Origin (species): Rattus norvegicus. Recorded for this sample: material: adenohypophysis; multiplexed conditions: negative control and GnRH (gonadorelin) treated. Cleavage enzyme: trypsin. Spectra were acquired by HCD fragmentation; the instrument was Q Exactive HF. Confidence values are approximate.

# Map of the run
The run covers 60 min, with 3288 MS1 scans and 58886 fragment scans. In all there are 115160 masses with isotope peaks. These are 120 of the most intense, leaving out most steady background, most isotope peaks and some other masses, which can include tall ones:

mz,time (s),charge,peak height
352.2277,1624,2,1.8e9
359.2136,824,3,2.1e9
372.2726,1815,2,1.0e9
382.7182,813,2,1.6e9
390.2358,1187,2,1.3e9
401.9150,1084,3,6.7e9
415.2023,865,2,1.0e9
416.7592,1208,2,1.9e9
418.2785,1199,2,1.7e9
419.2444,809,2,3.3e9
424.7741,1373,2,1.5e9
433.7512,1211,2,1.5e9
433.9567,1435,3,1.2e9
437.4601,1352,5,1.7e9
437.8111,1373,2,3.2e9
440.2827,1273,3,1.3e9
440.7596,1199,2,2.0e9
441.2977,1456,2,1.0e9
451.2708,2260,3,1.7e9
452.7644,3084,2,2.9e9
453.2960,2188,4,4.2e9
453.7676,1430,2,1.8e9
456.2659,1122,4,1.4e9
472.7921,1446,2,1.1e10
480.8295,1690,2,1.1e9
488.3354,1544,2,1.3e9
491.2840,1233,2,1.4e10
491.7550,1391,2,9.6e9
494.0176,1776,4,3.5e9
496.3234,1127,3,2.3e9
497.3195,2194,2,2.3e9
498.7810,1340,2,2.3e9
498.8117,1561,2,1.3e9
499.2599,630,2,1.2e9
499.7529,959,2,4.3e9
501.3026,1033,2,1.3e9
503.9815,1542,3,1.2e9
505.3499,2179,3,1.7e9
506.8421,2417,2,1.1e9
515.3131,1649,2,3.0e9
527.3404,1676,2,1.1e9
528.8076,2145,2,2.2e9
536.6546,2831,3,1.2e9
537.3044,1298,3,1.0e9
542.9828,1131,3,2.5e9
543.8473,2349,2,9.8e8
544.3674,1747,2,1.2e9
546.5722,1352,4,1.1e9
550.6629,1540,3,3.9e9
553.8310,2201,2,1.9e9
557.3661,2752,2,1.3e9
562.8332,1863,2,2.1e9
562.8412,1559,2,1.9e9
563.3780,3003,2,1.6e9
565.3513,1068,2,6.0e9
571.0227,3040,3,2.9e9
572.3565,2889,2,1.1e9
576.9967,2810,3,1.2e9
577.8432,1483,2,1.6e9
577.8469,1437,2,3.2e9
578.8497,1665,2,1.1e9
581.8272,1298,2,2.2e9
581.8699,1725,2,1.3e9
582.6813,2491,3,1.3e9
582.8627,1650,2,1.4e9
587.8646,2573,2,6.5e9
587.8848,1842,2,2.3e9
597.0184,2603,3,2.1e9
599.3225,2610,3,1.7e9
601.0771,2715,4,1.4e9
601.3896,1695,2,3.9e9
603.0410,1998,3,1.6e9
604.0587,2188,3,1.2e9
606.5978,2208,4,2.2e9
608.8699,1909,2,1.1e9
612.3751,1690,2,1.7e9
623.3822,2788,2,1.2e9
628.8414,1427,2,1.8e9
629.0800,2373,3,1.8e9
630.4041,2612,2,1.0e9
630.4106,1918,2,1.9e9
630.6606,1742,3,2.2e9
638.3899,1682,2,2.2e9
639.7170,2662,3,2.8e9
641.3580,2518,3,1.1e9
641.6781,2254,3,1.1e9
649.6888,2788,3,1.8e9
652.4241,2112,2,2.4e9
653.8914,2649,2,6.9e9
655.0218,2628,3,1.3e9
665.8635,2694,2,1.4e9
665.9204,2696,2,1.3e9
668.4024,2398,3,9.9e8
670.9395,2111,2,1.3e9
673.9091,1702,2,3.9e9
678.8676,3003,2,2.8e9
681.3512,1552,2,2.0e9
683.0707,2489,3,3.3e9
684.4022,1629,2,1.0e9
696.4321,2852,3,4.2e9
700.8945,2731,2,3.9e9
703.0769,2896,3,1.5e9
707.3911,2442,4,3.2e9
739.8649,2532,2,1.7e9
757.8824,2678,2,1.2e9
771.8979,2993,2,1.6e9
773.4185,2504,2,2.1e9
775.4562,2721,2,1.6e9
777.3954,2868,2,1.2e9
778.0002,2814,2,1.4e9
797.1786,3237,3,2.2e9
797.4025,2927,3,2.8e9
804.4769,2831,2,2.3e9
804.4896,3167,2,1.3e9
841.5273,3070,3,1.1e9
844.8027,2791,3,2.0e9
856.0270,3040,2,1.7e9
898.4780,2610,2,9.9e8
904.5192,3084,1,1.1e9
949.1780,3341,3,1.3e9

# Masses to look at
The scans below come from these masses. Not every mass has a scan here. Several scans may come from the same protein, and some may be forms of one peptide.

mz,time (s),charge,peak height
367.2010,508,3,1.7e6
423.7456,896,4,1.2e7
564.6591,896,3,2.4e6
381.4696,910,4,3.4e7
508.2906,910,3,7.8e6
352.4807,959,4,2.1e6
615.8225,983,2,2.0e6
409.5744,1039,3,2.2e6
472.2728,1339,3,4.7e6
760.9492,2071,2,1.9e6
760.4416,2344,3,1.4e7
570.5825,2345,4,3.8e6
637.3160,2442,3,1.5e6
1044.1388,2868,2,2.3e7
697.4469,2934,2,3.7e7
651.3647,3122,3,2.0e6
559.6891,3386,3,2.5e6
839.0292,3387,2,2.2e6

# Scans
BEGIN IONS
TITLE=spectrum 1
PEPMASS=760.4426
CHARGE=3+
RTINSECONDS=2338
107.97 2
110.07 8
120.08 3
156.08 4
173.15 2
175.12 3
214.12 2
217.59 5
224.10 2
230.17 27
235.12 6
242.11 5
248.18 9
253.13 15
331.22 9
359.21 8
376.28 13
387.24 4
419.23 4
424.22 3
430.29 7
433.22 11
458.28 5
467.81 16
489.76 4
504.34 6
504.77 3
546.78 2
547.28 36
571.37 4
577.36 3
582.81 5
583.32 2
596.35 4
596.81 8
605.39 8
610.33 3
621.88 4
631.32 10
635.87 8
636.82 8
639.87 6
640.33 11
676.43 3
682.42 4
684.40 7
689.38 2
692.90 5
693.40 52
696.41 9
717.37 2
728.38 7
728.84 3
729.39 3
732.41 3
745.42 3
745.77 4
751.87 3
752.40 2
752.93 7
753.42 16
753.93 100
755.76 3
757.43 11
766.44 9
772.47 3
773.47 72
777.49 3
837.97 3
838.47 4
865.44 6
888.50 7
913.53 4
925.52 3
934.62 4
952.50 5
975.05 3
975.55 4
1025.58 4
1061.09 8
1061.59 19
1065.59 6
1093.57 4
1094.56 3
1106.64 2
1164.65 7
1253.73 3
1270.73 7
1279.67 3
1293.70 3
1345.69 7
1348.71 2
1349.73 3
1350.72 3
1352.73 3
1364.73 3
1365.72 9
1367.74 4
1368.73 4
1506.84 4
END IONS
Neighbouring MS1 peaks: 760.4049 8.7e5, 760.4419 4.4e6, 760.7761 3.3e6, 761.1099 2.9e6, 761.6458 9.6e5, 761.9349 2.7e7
Candidates, best first:
  [TMT6plex]-TVFK[TMT6plex]PC[Carbamidomethyl]SLDPATQK[TMT6plex] 0.99
Protein: Poly [ADP-ribose] polymerase (Parp3, A0A8I5ZLL0)
Ions assigned: F immonium (120.08); whole tag (230.17); b1 (331.22); y1 (376.28); y5^2 (387.24); b2 (430.29); b4^2 (467.81); y2 (504.34); b3 (577.36); b6^2 (596.35); y3 (605.39); b7^2 (639.87); b8^2 (696.41); b9^2 (753.93); y5 (773.47); b11^2 (837.97); b11^2 iso1 (838.47); y6 (888.50); y12^2 (925.52); b4 (934.62); y13^2 (975.05); y13^2 iso1 (975.55); y10 (1345.69); b9 (1506.84)

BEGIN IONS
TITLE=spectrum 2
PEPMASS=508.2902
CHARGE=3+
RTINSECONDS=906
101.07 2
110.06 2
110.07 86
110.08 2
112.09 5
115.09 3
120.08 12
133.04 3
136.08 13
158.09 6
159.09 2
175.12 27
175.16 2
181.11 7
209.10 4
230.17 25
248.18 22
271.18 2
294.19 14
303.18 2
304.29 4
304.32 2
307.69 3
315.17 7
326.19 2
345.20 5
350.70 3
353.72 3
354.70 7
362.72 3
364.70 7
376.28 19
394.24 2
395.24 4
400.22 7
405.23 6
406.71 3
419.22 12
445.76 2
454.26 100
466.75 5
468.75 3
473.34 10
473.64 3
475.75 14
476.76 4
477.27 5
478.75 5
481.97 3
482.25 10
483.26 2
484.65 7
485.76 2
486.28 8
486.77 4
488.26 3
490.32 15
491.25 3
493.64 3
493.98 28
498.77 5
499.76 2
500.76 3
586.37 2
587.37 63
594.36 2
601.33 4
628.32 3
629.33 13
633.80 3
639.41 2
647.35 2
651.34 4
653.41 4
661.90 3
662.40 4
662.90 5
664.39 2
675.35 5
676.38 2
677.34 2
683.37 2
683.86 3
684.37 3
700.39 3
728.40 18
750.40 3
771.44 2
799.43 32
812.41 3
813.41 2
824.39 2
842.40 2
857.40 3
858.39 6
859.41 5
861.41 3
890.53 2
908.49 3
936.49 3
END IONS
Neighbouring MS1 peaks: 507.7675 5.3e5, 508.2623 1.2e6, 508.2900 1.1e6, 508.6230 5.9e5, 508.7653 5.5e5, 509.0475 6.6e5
Candidates, best first:
  [TMT6plex]-DHFVAHPNK[TMT6plex] 0.99
Protein: Poly [ADP-ribose] polymerase (Parp3, A0A8I5ZLL0)
Ions assigned: H immonium (110.07); F immonium (120.08); int. AH-CO (181.11); int. AH (209.10); whole tag (230.17); y3^2 (294.19); b3^2 (315.17); b1 (345.20); y4^2 (362.72); b4^2 (364.70); y1 (376.28); b5^2 (400.22); a2 (454.26); b6^2 (468.75); y2 (490.32); y3 (587.37); a3 (601.33); b3 (629.33); b4 (728.40); a5 (771.44); b5 (799.43); a6 (908.49); b6 (936.49)

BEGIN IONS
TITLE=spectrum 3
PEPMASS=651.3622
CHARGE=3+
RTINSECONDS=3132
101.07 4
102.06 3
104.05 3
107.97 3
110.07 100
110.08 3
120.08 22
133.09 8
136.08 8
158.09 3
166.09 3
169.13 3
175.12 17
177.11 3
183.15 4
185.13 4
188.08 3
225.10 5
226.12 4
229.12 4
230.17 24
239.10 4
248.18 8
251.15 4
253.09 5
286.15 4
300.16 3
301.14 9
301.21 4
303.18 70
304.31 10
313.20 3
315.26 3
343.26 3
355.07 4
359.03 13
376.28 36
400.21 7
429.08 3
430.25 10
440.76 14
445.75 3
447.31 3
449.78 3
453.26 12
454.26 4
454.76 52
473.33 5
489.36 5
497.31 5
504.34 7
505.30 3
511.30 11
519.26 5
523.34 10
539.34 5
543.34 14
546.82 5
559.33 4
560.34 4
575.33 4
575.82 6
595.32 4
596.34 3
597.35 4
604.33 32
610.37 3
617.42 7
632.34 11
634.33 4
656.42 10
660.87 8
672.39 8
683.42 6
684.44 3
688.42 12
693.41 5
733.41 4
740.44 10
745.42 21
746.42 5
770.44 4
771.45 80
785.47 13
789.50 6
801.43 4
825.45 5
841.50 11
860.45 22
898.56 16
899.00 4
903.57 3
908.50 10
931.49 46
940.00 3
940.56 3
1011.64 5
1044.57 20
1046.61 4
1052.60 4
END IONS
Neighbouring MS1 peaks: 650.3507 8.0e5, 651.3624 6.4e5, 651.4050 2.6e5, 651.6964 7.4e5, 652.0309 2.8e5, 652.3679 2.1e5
Candidates, best first:
  [TMT6plex]-AEIIN[Deamidated]HLADLLTDQR 0.99
Protein: Delta-1-pyrroline-5-carboxylate synthase (Aldh18a1, A0A8I6AAN3)
Ions assigned: Q immonium (101.07); E immonium (102.06); H immonium (110.07); y1-NH3 (158.09); y1 (175.12); int. LA (185.13); int. N[Deamidated]H-CO (225.10); int. IN[Deamidated] (229.12); whole tag (230.17); int. HL (251.15); int. N[Deamidated]H (253.09); y2-NH3 (286.15); int. LAD (300.16); b1 (301.21); y2 (303.18); b2 (430.25); b6-H2O^2 (445.75); b6^2 (454.76); b7^2 (511.30); y4 (519.26); b3 (543.34); b8^2 (546.82); b9-H2O^2 (595.32); b9^2 (604.33); y5 (632.34); b4 (656.42); b10^2 (660.87); y6 (745.42); b5 (771.45); b13^2 (825.45); y7 (860.45); b6 (908.50); y8 (931.49); y9 (1044.57)

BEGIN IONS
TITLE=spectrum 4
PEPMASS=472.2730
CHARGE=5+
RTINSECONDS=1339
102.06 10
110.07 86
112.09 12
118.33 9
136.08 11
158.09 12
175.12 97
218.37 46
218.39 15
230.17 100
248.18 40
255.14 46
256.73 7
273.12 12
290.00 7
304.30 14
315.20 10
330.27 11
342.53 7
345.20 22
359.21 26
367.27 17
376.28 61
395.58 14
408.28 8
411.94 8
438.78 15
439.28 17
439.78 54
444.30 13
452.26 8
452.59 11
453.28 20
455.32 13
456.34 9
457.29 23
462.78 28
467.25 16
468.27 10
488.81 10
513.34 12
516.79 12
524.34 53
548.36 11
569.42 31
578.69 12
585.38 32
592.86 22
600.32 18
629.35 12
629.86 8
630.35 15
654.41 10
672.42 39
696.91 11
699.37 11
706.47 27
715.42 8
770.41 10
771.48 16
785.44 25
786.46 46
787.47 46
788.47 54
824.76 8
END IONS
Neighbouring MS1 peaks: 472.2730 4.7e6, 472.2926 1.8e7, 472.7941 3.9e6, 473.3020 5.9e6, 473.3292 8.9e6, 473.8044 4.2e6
Candidates, best first: no confident match

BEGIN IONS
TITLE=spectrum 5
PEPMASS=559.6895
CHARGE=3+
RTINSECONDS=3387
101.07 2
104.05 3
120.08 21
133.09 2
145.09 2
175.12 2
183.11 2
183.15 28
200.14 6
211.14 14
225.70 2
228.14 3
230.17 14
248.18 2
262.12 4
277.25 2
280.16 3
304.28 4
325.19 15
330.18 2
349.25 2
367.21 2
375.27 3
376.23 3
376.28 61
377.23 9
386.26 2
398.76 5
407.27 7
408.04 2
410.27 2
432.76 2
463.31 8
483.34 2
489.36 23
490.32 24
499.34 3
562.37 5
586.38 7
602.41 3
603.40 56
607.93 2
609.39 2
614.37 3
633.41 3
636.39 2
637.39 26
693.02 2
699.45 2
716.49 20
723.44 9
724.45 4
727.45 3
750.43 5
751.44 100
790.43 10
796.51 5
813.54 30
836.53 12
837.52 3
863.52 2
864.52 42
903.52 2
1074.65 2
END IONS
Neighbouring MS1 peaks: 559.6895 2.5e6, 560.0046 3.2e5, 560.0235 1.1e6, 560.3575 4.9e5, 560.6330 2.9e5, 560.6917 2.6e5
Candidates, best first:
  [TMT6plex]-FLFNLPLNIK[TMT6plex] 0.99
Protein: Exocyst complex component 2 (Exoc2, O54921)
Ions assigned: F immonium (120.08); int. LP-CO (183.15); int. NL-CO (200.14); int. LP (211.14); int. NL (228.14); whole tag (230.17); int. FN (262.12); int. NLP (325.19); a1 (349.25); y1 (376.28); y5-NH3^2 (398.76); y5^2 (407.27); y2 (489.36); b2 (490.32); y3-NH3 (586.38); y3 (603.40); a3 (609.39); b3 (637.39); y4-NH3 (699.45); y4 (716.49); a4 (723.44); b4 (751.44); y5-NH3 (796.51); y5 (813.54); a5 (836.53); b5 (864.52); b7 (1074.65)
Likely interfering peptide: [TMT6plex]-DFLAGGIAAAVSK[TMT6plex] [z=3] - y2 (463.31); y3 (562.37); y4 (633.41); b6 (790.43); b7 (903.52)

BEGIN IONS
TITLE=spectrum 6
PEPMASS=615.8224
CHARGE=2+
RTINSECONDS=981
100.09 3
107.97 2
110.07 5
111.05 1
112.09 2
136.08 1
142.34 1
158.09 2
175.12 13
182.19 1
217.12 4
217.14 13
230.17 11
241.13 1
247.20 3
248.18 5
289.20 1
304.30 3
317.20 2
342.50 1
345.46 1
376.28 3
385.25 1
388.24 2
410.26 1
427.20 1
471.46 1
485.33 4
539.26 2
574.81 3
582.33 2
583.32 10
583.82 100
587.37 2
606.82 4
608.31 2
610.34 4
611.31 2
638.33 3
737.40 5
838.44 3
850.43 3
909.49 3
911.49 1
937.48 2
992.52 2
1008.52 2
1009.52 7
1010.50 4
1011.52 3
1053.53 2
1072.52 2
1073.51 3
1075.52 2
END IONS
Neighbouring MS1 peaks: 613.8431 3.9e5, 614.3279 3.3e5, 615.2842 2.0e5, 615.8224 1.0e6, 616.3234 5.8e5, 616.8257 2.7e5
Candidates, best first:
  [TMT6plex]-SASYVTAM[Oxidation]R 0.90
Protein: Poly [ADP-ribose] polymerase (Parp3, A0A8I5ZLL0)
Ions assigned: R-NH3 immonium (112.09); Y immonium (136.08); y1-NH3 (158.09); y1 (175.12); whole tag (230.17); a1 (289.20); b1 (317.20); b2 (388.24); precursor-CH4SO^2 (583.82); precursor-H2O^2 (606.82); a4 (610.34); b4 (638.33); b5 (737.40); b6 (838.44); b7 (909.49); b8-CH4SO (992.52)

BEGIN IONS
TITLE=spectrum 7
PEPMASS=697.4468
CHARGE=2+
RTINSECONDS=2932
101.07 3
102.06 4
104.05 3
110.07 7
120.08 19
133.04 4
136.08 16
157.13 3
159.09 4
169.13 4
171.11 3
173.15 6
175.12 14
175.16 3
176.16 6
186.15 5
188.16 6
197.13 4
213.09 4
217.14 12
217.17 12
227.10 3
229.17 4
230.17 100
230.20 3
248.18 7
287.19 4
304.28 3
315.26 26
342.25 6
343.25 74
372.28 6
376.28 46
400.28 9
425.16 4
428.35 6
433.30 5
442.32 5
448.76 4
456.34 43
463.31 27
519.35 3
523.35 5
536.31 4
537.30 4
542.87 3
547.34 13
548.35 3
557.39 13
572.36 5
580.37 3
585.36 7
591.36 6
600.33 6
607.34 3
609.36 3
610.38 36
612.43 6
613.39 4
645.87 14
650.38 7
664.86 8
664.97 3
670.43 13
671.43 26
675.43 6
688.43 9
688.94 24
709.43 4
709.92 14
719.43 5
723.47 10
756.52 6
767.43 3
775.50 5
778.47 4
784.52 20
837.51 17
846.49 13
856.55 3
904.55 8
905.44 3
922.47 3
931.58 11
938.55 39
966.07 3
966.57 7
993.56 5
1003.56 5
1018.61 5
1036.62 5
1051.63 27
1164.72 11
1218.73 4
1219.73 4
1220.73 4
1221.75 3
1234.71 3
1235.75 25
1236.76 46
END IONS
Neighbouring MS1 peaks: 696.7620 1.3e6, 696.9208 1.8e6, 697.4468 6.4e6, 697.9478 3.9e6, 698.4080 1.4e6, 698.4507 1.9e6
Candidates, best first:
  [TMT6plex]-LITNIFSK[TMT6plex] 0.99
Protein: Poly [ADP-ribose] polymerase (Parp3, A0A8I5ZLL0)
Ions assigned: F immonium (120.08); whole tag (230.17); a1 (315.26); b1 (343.25); y1 (376.28); a2 (428.35); b2 (456.34); y2 (463.31); b3 (557.39); y3 (610.38); b4 (671.43); precursor-H2O^2 (688.43); precursor-NH3^2 (688.94); y4 (723.47); a5 (756.52); b5 (784.52); y5 (837.51); b6 (931.58); y6 (938.55); b7 (1018.61); y7 (1051.63)

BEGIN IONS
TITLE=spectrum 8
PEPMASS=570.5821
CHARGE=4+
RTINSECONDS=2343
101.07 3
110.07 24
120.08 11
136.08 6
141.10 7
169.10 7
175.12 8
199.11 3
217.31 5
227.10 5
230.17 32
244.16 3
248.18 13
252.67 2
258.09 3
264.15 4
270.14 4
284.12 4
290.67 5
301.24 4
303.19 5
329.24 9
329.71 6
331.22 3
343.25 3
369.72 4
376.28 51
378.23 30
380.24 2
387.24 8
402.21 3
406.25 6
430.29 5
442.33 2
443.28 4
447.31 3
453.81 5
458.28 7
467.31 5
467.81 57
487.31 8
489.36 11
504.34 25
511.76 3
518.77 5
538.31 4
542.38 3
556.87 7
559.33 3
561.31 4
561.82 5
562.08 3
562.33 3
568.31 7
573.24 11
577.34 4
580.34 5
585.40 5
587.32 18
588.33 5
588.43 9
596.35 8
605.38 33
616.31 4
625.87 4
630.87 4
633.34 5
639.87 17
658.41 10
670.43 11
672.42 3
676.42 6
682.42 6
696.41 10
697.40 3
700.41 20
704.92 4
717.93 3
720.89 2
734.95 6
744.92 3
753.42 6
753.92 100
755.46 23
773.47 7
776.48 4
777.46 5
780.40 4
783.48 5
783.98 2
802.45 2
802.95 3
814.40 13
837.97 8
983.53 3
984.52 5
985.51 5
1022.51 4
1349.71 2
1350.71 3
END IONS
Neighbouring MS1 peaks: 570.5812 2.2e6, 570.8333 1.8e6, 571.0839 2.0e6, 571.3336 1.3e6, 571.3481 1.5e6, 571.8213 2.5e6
Same neutral mass as scan 1, in a different charge state and at about the same time. Recurring here: scan 1's b8^2, b9^2, b11^2, y1, y2, y3, y5 and y5^2.
Candidates, best first:
  [TMT6plex]-TVFK[TMT6plex]PC[Carbamidomethyl]SLDPATQK[TMT6plex] 0.99
Protein: Poly [ADP-ribose] polymerase (Parp3, A0A8I5ZLL0)
Ions assigned: Q immonium (101.07); F immonium (120.08); int. PA-CO (141.10); int. PA (169.10); whole tag (230.17); y2-NH3^2 (244.16); y2^2 (252.67); int. PC[Carbamidomethyl] (258.09); int. PAT (270.14); int. DPA (284.12); y3^2 (303.19); y4-H2O^2 (329.71); b1 (331.22); y1 (376.28); y5-H2O^2 (378.23); y5^2 (387.24); b2 (430.29); b4^2 (467.81); y2-NH3 (487.31); y2 (504.34); int. PC[Carbamidomethyl]SLD (573.24); b6^2 (596.35); y3 (605.38); y9-NH3^2 (616.31); b7-H2O^2 (630.87); b7^2 (639.87); y4-H2O (658.41); y4 (676.42); b8^2 (696.41); b9-H2O^2 (744.92); b9^2 (753.92); y5-H2O (755.46); y5 (773.47); b10^2 (802.45); b10^2 iso1 (802.95); b11^2 (837.97)

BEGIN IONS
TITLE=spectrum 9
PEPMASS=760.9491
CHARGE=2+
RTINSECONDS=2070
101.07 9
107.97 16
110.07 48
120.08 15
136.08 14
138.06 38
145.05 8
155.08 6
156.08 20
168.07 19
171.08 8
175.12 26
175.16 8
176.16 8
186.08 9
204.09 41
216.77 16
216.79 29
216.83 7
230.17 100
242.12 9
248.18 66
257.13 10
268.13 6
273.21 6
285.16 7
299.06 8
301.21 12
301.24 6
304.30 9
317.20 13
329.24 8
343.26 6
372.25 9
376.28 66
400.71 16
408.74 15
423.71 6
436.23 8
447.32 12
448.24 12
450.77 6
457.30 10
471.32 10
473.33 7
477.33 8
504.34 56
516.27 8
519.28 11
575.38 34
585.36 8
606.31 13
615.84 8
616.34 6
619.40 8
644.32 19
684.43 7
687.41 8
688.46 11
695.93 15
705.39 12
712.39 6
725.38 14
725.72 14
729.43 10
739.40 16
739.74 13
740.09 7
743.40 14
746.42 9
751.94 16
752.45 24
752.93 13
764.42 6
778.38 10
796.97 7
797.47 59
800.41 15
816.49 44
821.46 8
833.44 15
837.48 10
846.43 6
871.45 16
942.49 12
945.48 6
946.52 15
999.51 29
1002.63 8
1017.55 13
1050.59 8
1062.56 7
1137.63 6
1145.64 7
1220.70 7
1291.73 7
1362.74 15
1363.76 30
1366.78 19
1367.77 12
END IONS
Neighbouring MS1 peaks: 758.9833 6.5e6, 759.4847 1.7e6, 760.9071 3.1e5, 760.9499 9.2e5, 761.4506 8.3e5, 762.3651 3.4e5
Candidates, best first:
  [TMT6plex]-AAVNVSMGSVK[TMT6plex] 0.90
Protein: Similar to A-kinase anchor protein 11 (Protein kinase A-anchoring protein 11) (PRKA11) (A kinase anchor protein 220 kDa) (AKAP 220) (HAKAP220) (Akap11, A6HTX6)
Ions assigned: whole tag (230.17); a1 (273.21); b1 (301.21); b2 (372.25); y1 (376.28); b3 (471.32); b4 (585.36); y4 (619.40); b5 (684.43); precursor-H2O^2 (751.94); precursor-NH3^2 (752.45); y6 (837.48); b8-NH3 (942.49); y8 (1050.59); b10 (1145.64); y10 (1220.70)

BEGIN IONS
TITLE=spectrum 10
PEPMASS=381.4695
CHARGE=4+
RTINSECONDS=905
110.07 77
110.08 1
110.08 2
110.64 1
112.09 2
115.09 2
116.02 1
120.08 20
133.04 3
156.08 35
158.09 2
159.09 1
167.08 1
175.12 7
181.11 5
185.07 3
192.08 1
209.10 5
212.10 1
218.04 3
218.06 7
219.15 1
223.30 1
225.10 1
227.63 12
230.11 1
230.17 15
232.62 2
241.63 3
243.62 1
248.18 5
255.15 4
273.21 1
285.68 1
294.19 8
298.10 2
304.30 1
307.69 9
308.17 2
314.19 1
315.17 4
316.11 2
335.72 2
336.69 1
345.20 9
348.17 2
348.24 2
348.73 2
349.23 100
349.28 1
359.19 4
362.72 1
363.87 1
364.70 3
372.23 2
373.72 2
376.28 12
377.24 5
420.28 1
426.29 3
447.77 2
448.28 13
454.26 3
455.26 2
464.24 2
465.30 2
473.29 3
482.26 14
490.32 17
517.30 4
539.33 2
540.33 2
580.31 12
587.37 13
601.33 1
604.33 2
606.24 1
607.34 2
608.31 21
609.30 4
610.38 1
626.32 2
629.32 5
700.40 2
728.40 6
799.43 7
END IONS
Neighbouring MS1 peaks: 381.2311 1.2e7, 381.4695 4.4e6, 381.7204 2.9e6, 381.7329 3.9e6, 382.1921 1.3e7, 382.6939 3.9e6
The same neutral mass as scan 2, in a different charge state and at about the same time. Recurring here: scan 2's b4, b4^2, b5, y1, y2, y3, y3^2 and y4^2.
Candidates, best first:
  [TMT6plex]-DHFVAHPNK[TMT6plex] 0.99
Protein: Poly [ADP-ribose] polymerase (Parp3, A0A8I5ZLL0)
Ions assigned: H immonium (110.07); F immonium (120.08); whole tag (230.17); b2-H2O^2 (232.62); b2^2 (241.63); y3-NH3^2 (285.68); y3^2 (294.19); b3^2 (315.17); b1 (345.20); y4^2 (362.72); b4^2 (364.70); y1 (376.28); y6^2 (447.77); a2 (454.26); b2-H2O (464.24); y2-NH3 (473.29); b2 (482.26); y2 (490.32); y3 (587.37); a3 (601.33); b3 (629.32); a4 (700.40); b4 (728.40); b5 (799.43)

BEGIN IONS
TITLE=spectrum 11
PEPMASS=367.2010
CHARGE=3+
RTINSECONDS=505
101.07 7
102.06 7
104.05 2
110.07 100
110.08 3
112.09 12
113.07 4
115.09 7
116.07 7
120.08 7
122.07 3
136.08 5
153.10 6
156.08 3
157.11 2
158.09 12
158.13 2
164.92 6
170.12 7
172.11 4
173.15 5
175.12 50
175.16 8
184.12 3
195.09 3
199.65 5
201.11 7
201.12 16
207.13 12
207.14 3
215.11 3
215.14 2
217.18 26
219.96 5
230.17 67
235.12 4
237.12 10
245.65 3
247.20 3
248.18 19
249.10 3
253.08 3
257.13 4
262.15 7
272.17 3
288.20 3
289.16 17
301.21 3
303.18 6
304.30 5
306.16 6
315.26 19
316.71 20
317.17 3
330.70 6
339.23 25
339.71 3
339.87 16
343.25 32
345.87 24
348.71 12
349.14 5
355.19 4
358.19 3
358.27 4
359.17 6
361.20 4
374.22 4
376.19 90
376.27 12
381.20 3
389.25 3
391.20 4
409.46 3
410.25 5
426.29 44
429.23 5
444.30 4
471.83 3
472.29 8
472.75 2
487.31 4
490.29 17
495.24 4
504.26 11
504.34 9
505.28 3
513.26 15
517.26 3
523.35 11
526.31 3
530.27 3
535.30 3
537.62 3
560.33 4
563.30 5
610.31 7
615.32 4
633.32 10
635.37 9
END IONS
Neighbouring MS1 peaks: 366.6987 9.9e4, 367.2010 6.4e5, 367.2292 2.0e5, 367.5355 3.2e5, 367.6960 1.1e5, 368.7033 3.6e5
Candidates, best first:
  [TMT6plex]-IM[Oxidation]PHSGGR 0.99
Protein: Poly [ADP-ribose] polymerase (Parp3, A0A8I5ZLL0)
Ions assigned: M immonium (104.05); H immonium (110.07); R-NH3 immonium (112.09); y1-H2O (157.11); y1-NH3 (158.09); y1 (175.12); y2-NH3 (215.11); whole tag (230.17); y5^2 (257.13); y3 (289.16); a1 (315.26); b1 (343.25); precursor-CH4SO^3 (345.87); y4-H2O (358.19); y4-NH3 (359.17); precursor-H2O^3 (361.20); y4 (376.19); b2-CH4SO (426.29); b2 (490.29); y5-H2O (495.24); y5 (513.26); b3-CH4SO (523.35); y6 (610.31)

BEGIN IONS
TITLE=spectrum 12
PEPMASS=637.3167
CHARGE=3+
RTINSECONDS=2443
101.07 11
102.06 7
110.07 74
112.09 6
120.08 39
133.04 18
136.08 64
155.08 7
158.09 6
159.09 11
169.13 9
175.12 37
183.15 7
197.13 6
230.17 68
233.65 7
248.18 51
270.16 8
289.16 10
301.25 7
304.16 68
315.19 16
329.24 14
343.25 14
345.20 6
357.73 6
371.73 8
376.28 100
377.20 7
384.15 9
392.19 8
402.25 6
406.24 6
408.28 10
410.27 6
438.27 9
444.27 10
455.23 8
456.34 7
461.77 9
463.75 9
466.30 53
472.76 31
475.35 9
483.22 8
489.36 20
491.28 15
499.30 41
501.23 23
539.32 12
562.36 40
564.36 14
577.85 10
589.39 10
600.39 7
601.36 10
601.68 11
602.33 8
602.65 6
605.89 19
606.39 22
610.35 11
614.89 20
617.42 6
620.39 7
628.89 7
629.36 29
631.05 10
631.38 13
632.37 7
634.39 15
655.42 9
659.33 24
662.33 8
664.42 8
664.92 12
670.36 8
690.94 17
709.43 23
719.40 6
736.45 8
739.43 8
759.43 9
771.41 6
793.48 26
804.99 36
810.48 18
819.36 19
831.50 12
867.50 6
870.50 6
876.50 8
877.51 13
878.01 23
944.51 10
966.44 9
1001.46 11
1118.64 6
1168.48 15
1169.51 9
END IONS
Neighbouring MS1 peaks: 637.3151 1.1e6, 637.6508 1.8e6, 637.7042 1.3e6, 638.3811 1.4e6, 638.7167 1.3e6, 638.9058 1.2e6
Candidates, best first:
  [TMT6plex]-VHYLSDFC[Carbamidomethyl]C[Carbamidomethyl]PLGGR 0.99
Protein: FA core complex associated protein 100 (Faap100, A0A8I5ZNL4)
Ions assigned: H immonium (110.07); R-NH3 immonium (112.09); F immonium (120.08); C(cam) immonium (133.04); Y immonium (136.08); y1-NH3 (158.09); y1 (175.12); whole tag (230.17); b2^2 (233.65); y3 (289.16); a1 (301.25); b3^2 (315.19); b1 (329.24); b4^2 (371.73); y4 (402.25); b5-H2O^2 (406.24); b6-H2O^2 (463.75); b2 (466.30); b6^2 (472.76); y5 (499.30); a3 (601.36); b3 (629.36); y6 (659.33); y7 (819.36); b6 (944.51); y8 (966.44); y10 (1168.48)

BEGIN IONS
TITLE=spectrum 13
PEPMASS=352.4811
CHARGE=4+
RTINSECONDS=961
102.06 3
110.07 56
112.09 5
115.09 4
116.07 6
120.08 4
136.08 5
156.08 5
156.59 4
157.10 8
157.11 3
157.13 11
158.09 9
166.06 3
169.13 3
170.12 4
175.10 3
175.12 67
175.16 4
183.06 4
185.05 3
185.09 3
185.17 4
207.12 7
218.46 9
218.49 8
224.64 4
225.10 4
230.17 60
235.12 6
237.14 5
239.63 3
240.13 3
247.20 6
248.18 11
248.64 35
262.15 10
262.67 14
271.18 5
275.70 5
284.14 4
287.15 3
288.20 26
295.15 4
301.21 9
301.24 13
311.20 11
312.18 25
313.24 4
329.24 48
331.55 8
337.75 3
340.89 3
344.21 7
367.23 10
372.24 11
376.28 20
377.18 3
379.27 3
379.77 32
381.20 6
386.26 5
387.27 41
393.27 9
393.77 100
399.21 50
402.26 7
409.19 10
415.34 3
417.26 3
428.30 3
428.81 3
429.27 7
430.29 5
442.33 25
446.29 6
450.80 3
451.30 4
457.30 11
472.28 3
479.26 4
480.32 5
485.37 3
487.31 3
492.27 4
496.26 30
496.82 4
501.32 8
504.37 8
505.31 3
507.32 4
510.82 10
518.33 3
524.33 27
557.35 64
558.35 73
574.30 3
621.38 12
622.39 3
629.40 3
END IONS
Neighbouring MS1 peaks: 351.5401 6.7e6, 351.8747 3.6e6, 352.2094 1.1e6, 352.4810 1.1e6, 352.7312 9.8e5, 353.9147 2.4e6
Candidates, best first:
  [TMT6plex]-AAGK[TMT6plex]PHVLR 0.99
Protein: FA core complex associated protein 100 (Faap100, A0A8I5ZNL4)
Ions assigned: H immonium (110.07); R-NH3 immonium (112.09); y1-NH3 (158.09); y1 (175.12); whole tag (230.17); y4^2 (262.67); y2-NH3 (271.18); y2 (288.20); b1 (301.21); y5^2 (311.20); b6^3 (340.89); b2 (372.24); y3 (387.27); b4^2 (393.77); b3 (429.27); b6^2 (510.82); y7^2 (518.33); y4 (524.33); y5 (621.38)

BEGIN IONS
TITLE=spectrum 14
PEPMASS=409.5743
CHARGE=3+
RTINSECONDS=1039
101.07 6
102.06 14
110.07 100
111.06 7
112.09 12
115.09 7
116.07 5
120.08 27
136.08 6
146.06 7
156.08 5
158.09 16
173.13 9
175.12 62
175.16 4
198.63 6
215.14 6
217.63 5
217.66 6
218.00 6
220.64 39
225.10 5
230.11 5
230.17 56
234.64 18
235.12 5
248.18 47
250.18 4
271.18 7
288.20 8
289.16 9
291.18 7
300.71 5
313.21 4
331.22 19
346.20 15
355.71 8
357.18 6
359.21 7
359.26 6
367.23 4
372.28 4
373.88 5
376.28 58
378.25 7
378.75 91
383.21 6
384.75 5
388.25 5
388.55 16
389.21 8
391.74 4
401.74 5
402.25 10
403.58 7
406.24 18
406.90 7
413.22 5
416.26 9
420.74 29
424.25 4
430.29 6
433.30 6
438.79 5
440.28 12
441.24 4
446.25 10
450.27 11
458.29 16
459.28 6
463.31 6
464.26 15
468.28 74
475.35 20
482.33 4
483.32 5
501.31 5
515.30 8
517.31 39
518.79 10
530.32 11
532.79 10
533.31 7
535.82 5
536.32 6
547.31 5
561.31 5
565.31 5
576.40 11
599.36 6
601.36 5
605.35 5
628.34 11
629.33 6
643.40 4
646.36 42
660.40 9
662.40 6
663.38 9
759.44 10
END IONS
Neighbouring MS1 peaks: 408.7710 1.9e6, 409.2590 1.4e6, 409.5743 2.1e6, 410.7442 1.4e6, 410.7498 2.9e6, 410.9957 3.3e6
Candidates, best first:
  [TMT6plex]-THLETQLR 0.99
Protein: Centrosomal protein 250 (Cep250, F1M7J7)
Ions assigned: Q immonium (101.07); E immonium (102.06); H immonium (110.07); R-NH3 immonium (112.09); y1-NH3 (158.09); y1 (175.12); whole tag (230.17); b2^2 (234.64); y2-NH3 (271.18); y2 (288.20); b3^2 (291.18); b1 (331.22); b4^2 (355.71); precursor-H2O^3 (403.58); y3 (416.26); a2 (440.28); b2-H2O (450.27); b2 (468.28); y4 (517.31); y5-H2O (628.34); y5-NH3 (629.33); y5 (646.36); y6 (759.44)

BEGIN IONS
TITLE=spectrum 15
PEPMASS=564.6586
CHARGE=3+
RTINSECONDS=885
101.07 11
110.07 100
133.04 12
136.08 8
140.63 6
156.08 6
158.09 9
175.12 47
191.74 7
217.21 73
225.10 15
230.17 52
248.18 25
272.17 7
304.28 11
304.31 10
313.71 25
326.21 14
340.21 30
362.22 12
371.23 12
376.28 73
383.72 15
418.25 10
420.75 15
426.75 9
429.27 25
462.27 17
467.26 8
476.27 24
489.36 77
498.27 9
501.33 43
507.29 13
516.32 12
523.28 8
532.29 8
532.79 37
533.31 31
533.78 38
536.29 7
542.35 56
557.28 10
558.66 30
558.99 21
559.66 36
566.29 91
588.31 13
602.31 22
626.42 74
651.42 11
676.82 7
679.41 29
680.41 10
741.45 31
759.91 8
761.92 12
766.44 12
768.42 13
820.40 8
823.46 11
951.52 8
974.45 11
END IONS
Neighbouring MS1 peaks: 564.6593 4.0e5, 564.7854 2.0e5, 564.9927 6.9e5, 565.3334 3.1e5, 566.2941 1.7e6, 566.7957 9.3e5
Candidates, best first:
  [TMT6plex]-QALHSGQN[Deamidated]HLK[TMT6plex] 0.99
Protein: Delta-1-pyrroline-5-carboxylate synthase (Aldh18a1, A0A8I6AAN3)
Ions assigned: Q immonium (101.07); H immonium (110.07); int. HS (225.10); whole tag (230.17); y3^2 (313.71); b4^2 (340.21); y4^2 (371.23); y1 (376.28); b5^2 (383.72); y5-NH3^2 (426.75); b2 (429.27); b7-H2O^2 (467.26); b7^2 (476.27); y2 (489.36); y7-H2O^2 (498.27); y7^2 (507.29); b8^2 (533.78); b3 (542.35); precursor-H2O^3 (558.66); precursor-NH3^3 (558.99); b9^2 (602.31); y3 (626.42); a4 (651.42); b4 (679.41); y4 (741.45); b5 (766.44); b6 (823.46); b7 (951.52)

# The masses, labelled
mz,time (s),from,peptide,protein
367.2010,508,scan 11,[TMT6plex]-IM[Oxidation]PHSGGR,Parp3
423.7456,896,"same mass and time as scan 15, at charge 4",[TMT6plex]-QALHSGQN[Deamidated]HLK[TMT6plex],Aldh18a1
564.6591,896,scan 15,[TMT6plex]-QALHSGQN[Deamidated]HLK[TMT6plex],Aldh18a1
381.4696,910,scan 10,[TMT6plex]-DHFVAHPNK[TMT6plex],Parp3
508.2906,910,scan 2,[TMT6plex]-DHFVAHPNK[TMT6plex],Parp3
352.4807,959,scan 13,[TMT6plex]-AAGK[TMT6plex]PHVLR,Faap100
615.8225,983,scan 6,[TMT6plex]-SASYVTAM[Oxidation]R,Parp3
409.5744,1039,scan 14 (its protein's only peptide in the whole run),[TMT6plex]-THLETQLR,Cep250 (rests on one peptide)
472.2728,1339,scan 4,unassigned,-
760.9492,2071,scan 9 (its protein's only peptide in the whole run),[TMT6plex]-AAVNVSMGSVK[TMT6plex],Akap11 (rests on one peptide)
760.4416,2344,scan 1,[TMT6plex]-TVFK[TMT6plex]PC[Carbamidomethyl]SLDPATQK[TMT6plex],Parp3
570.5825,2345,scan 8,[TMT6plex]-TVFK[TMT6plex]PC[Carbamidomethyl]SLDPATQK[TMT6plex],Parp3
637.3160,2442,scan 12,[TMT6plex]-VHYLSDFC[Carbamidomethyl]C[Carbamidomethyl]PLGGR,Faap100
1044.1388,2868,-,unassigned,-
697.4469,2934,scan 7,[TMT6plex]-LITNIFSK[TMT6plex],Parp3
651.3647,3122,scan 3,[TMT6plex]-AEIIN[Deamidated]HLADLLTDQR,Aldh18a1
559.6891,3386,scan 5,[TMT6plex]-FLFNLPLNIK[TMT6plex],Exoc2
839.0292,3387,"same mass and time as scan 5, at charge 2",[TMT6plex]-FLFNLPLNIK[TMT6plex],Exoc2

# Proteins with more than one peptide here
- Scans 1, 2, 6, 7, 8, 10 and 11: 5 peptides of Poly [ADP-ribose] polymerase (Parp3, A0A8I5ZLL0). These scans cover residues 138-146, 171-192, 394-401 and 415-423 of its 526 residues.
- Scans 3 and 15: 2 peptides of Delta-1-pyrroline-5-carboxylate synthase (Aldh18a1, A0A8I6AAN3). These scans cover residues 139-149 and 386-400 of its 795 residues.
- Scans 12 and 13: 2 peptides of FA core complex associated protein 100 (Faap100, A0A8I5ZNL4). These scans cover residues 39-61 of its 913 residues.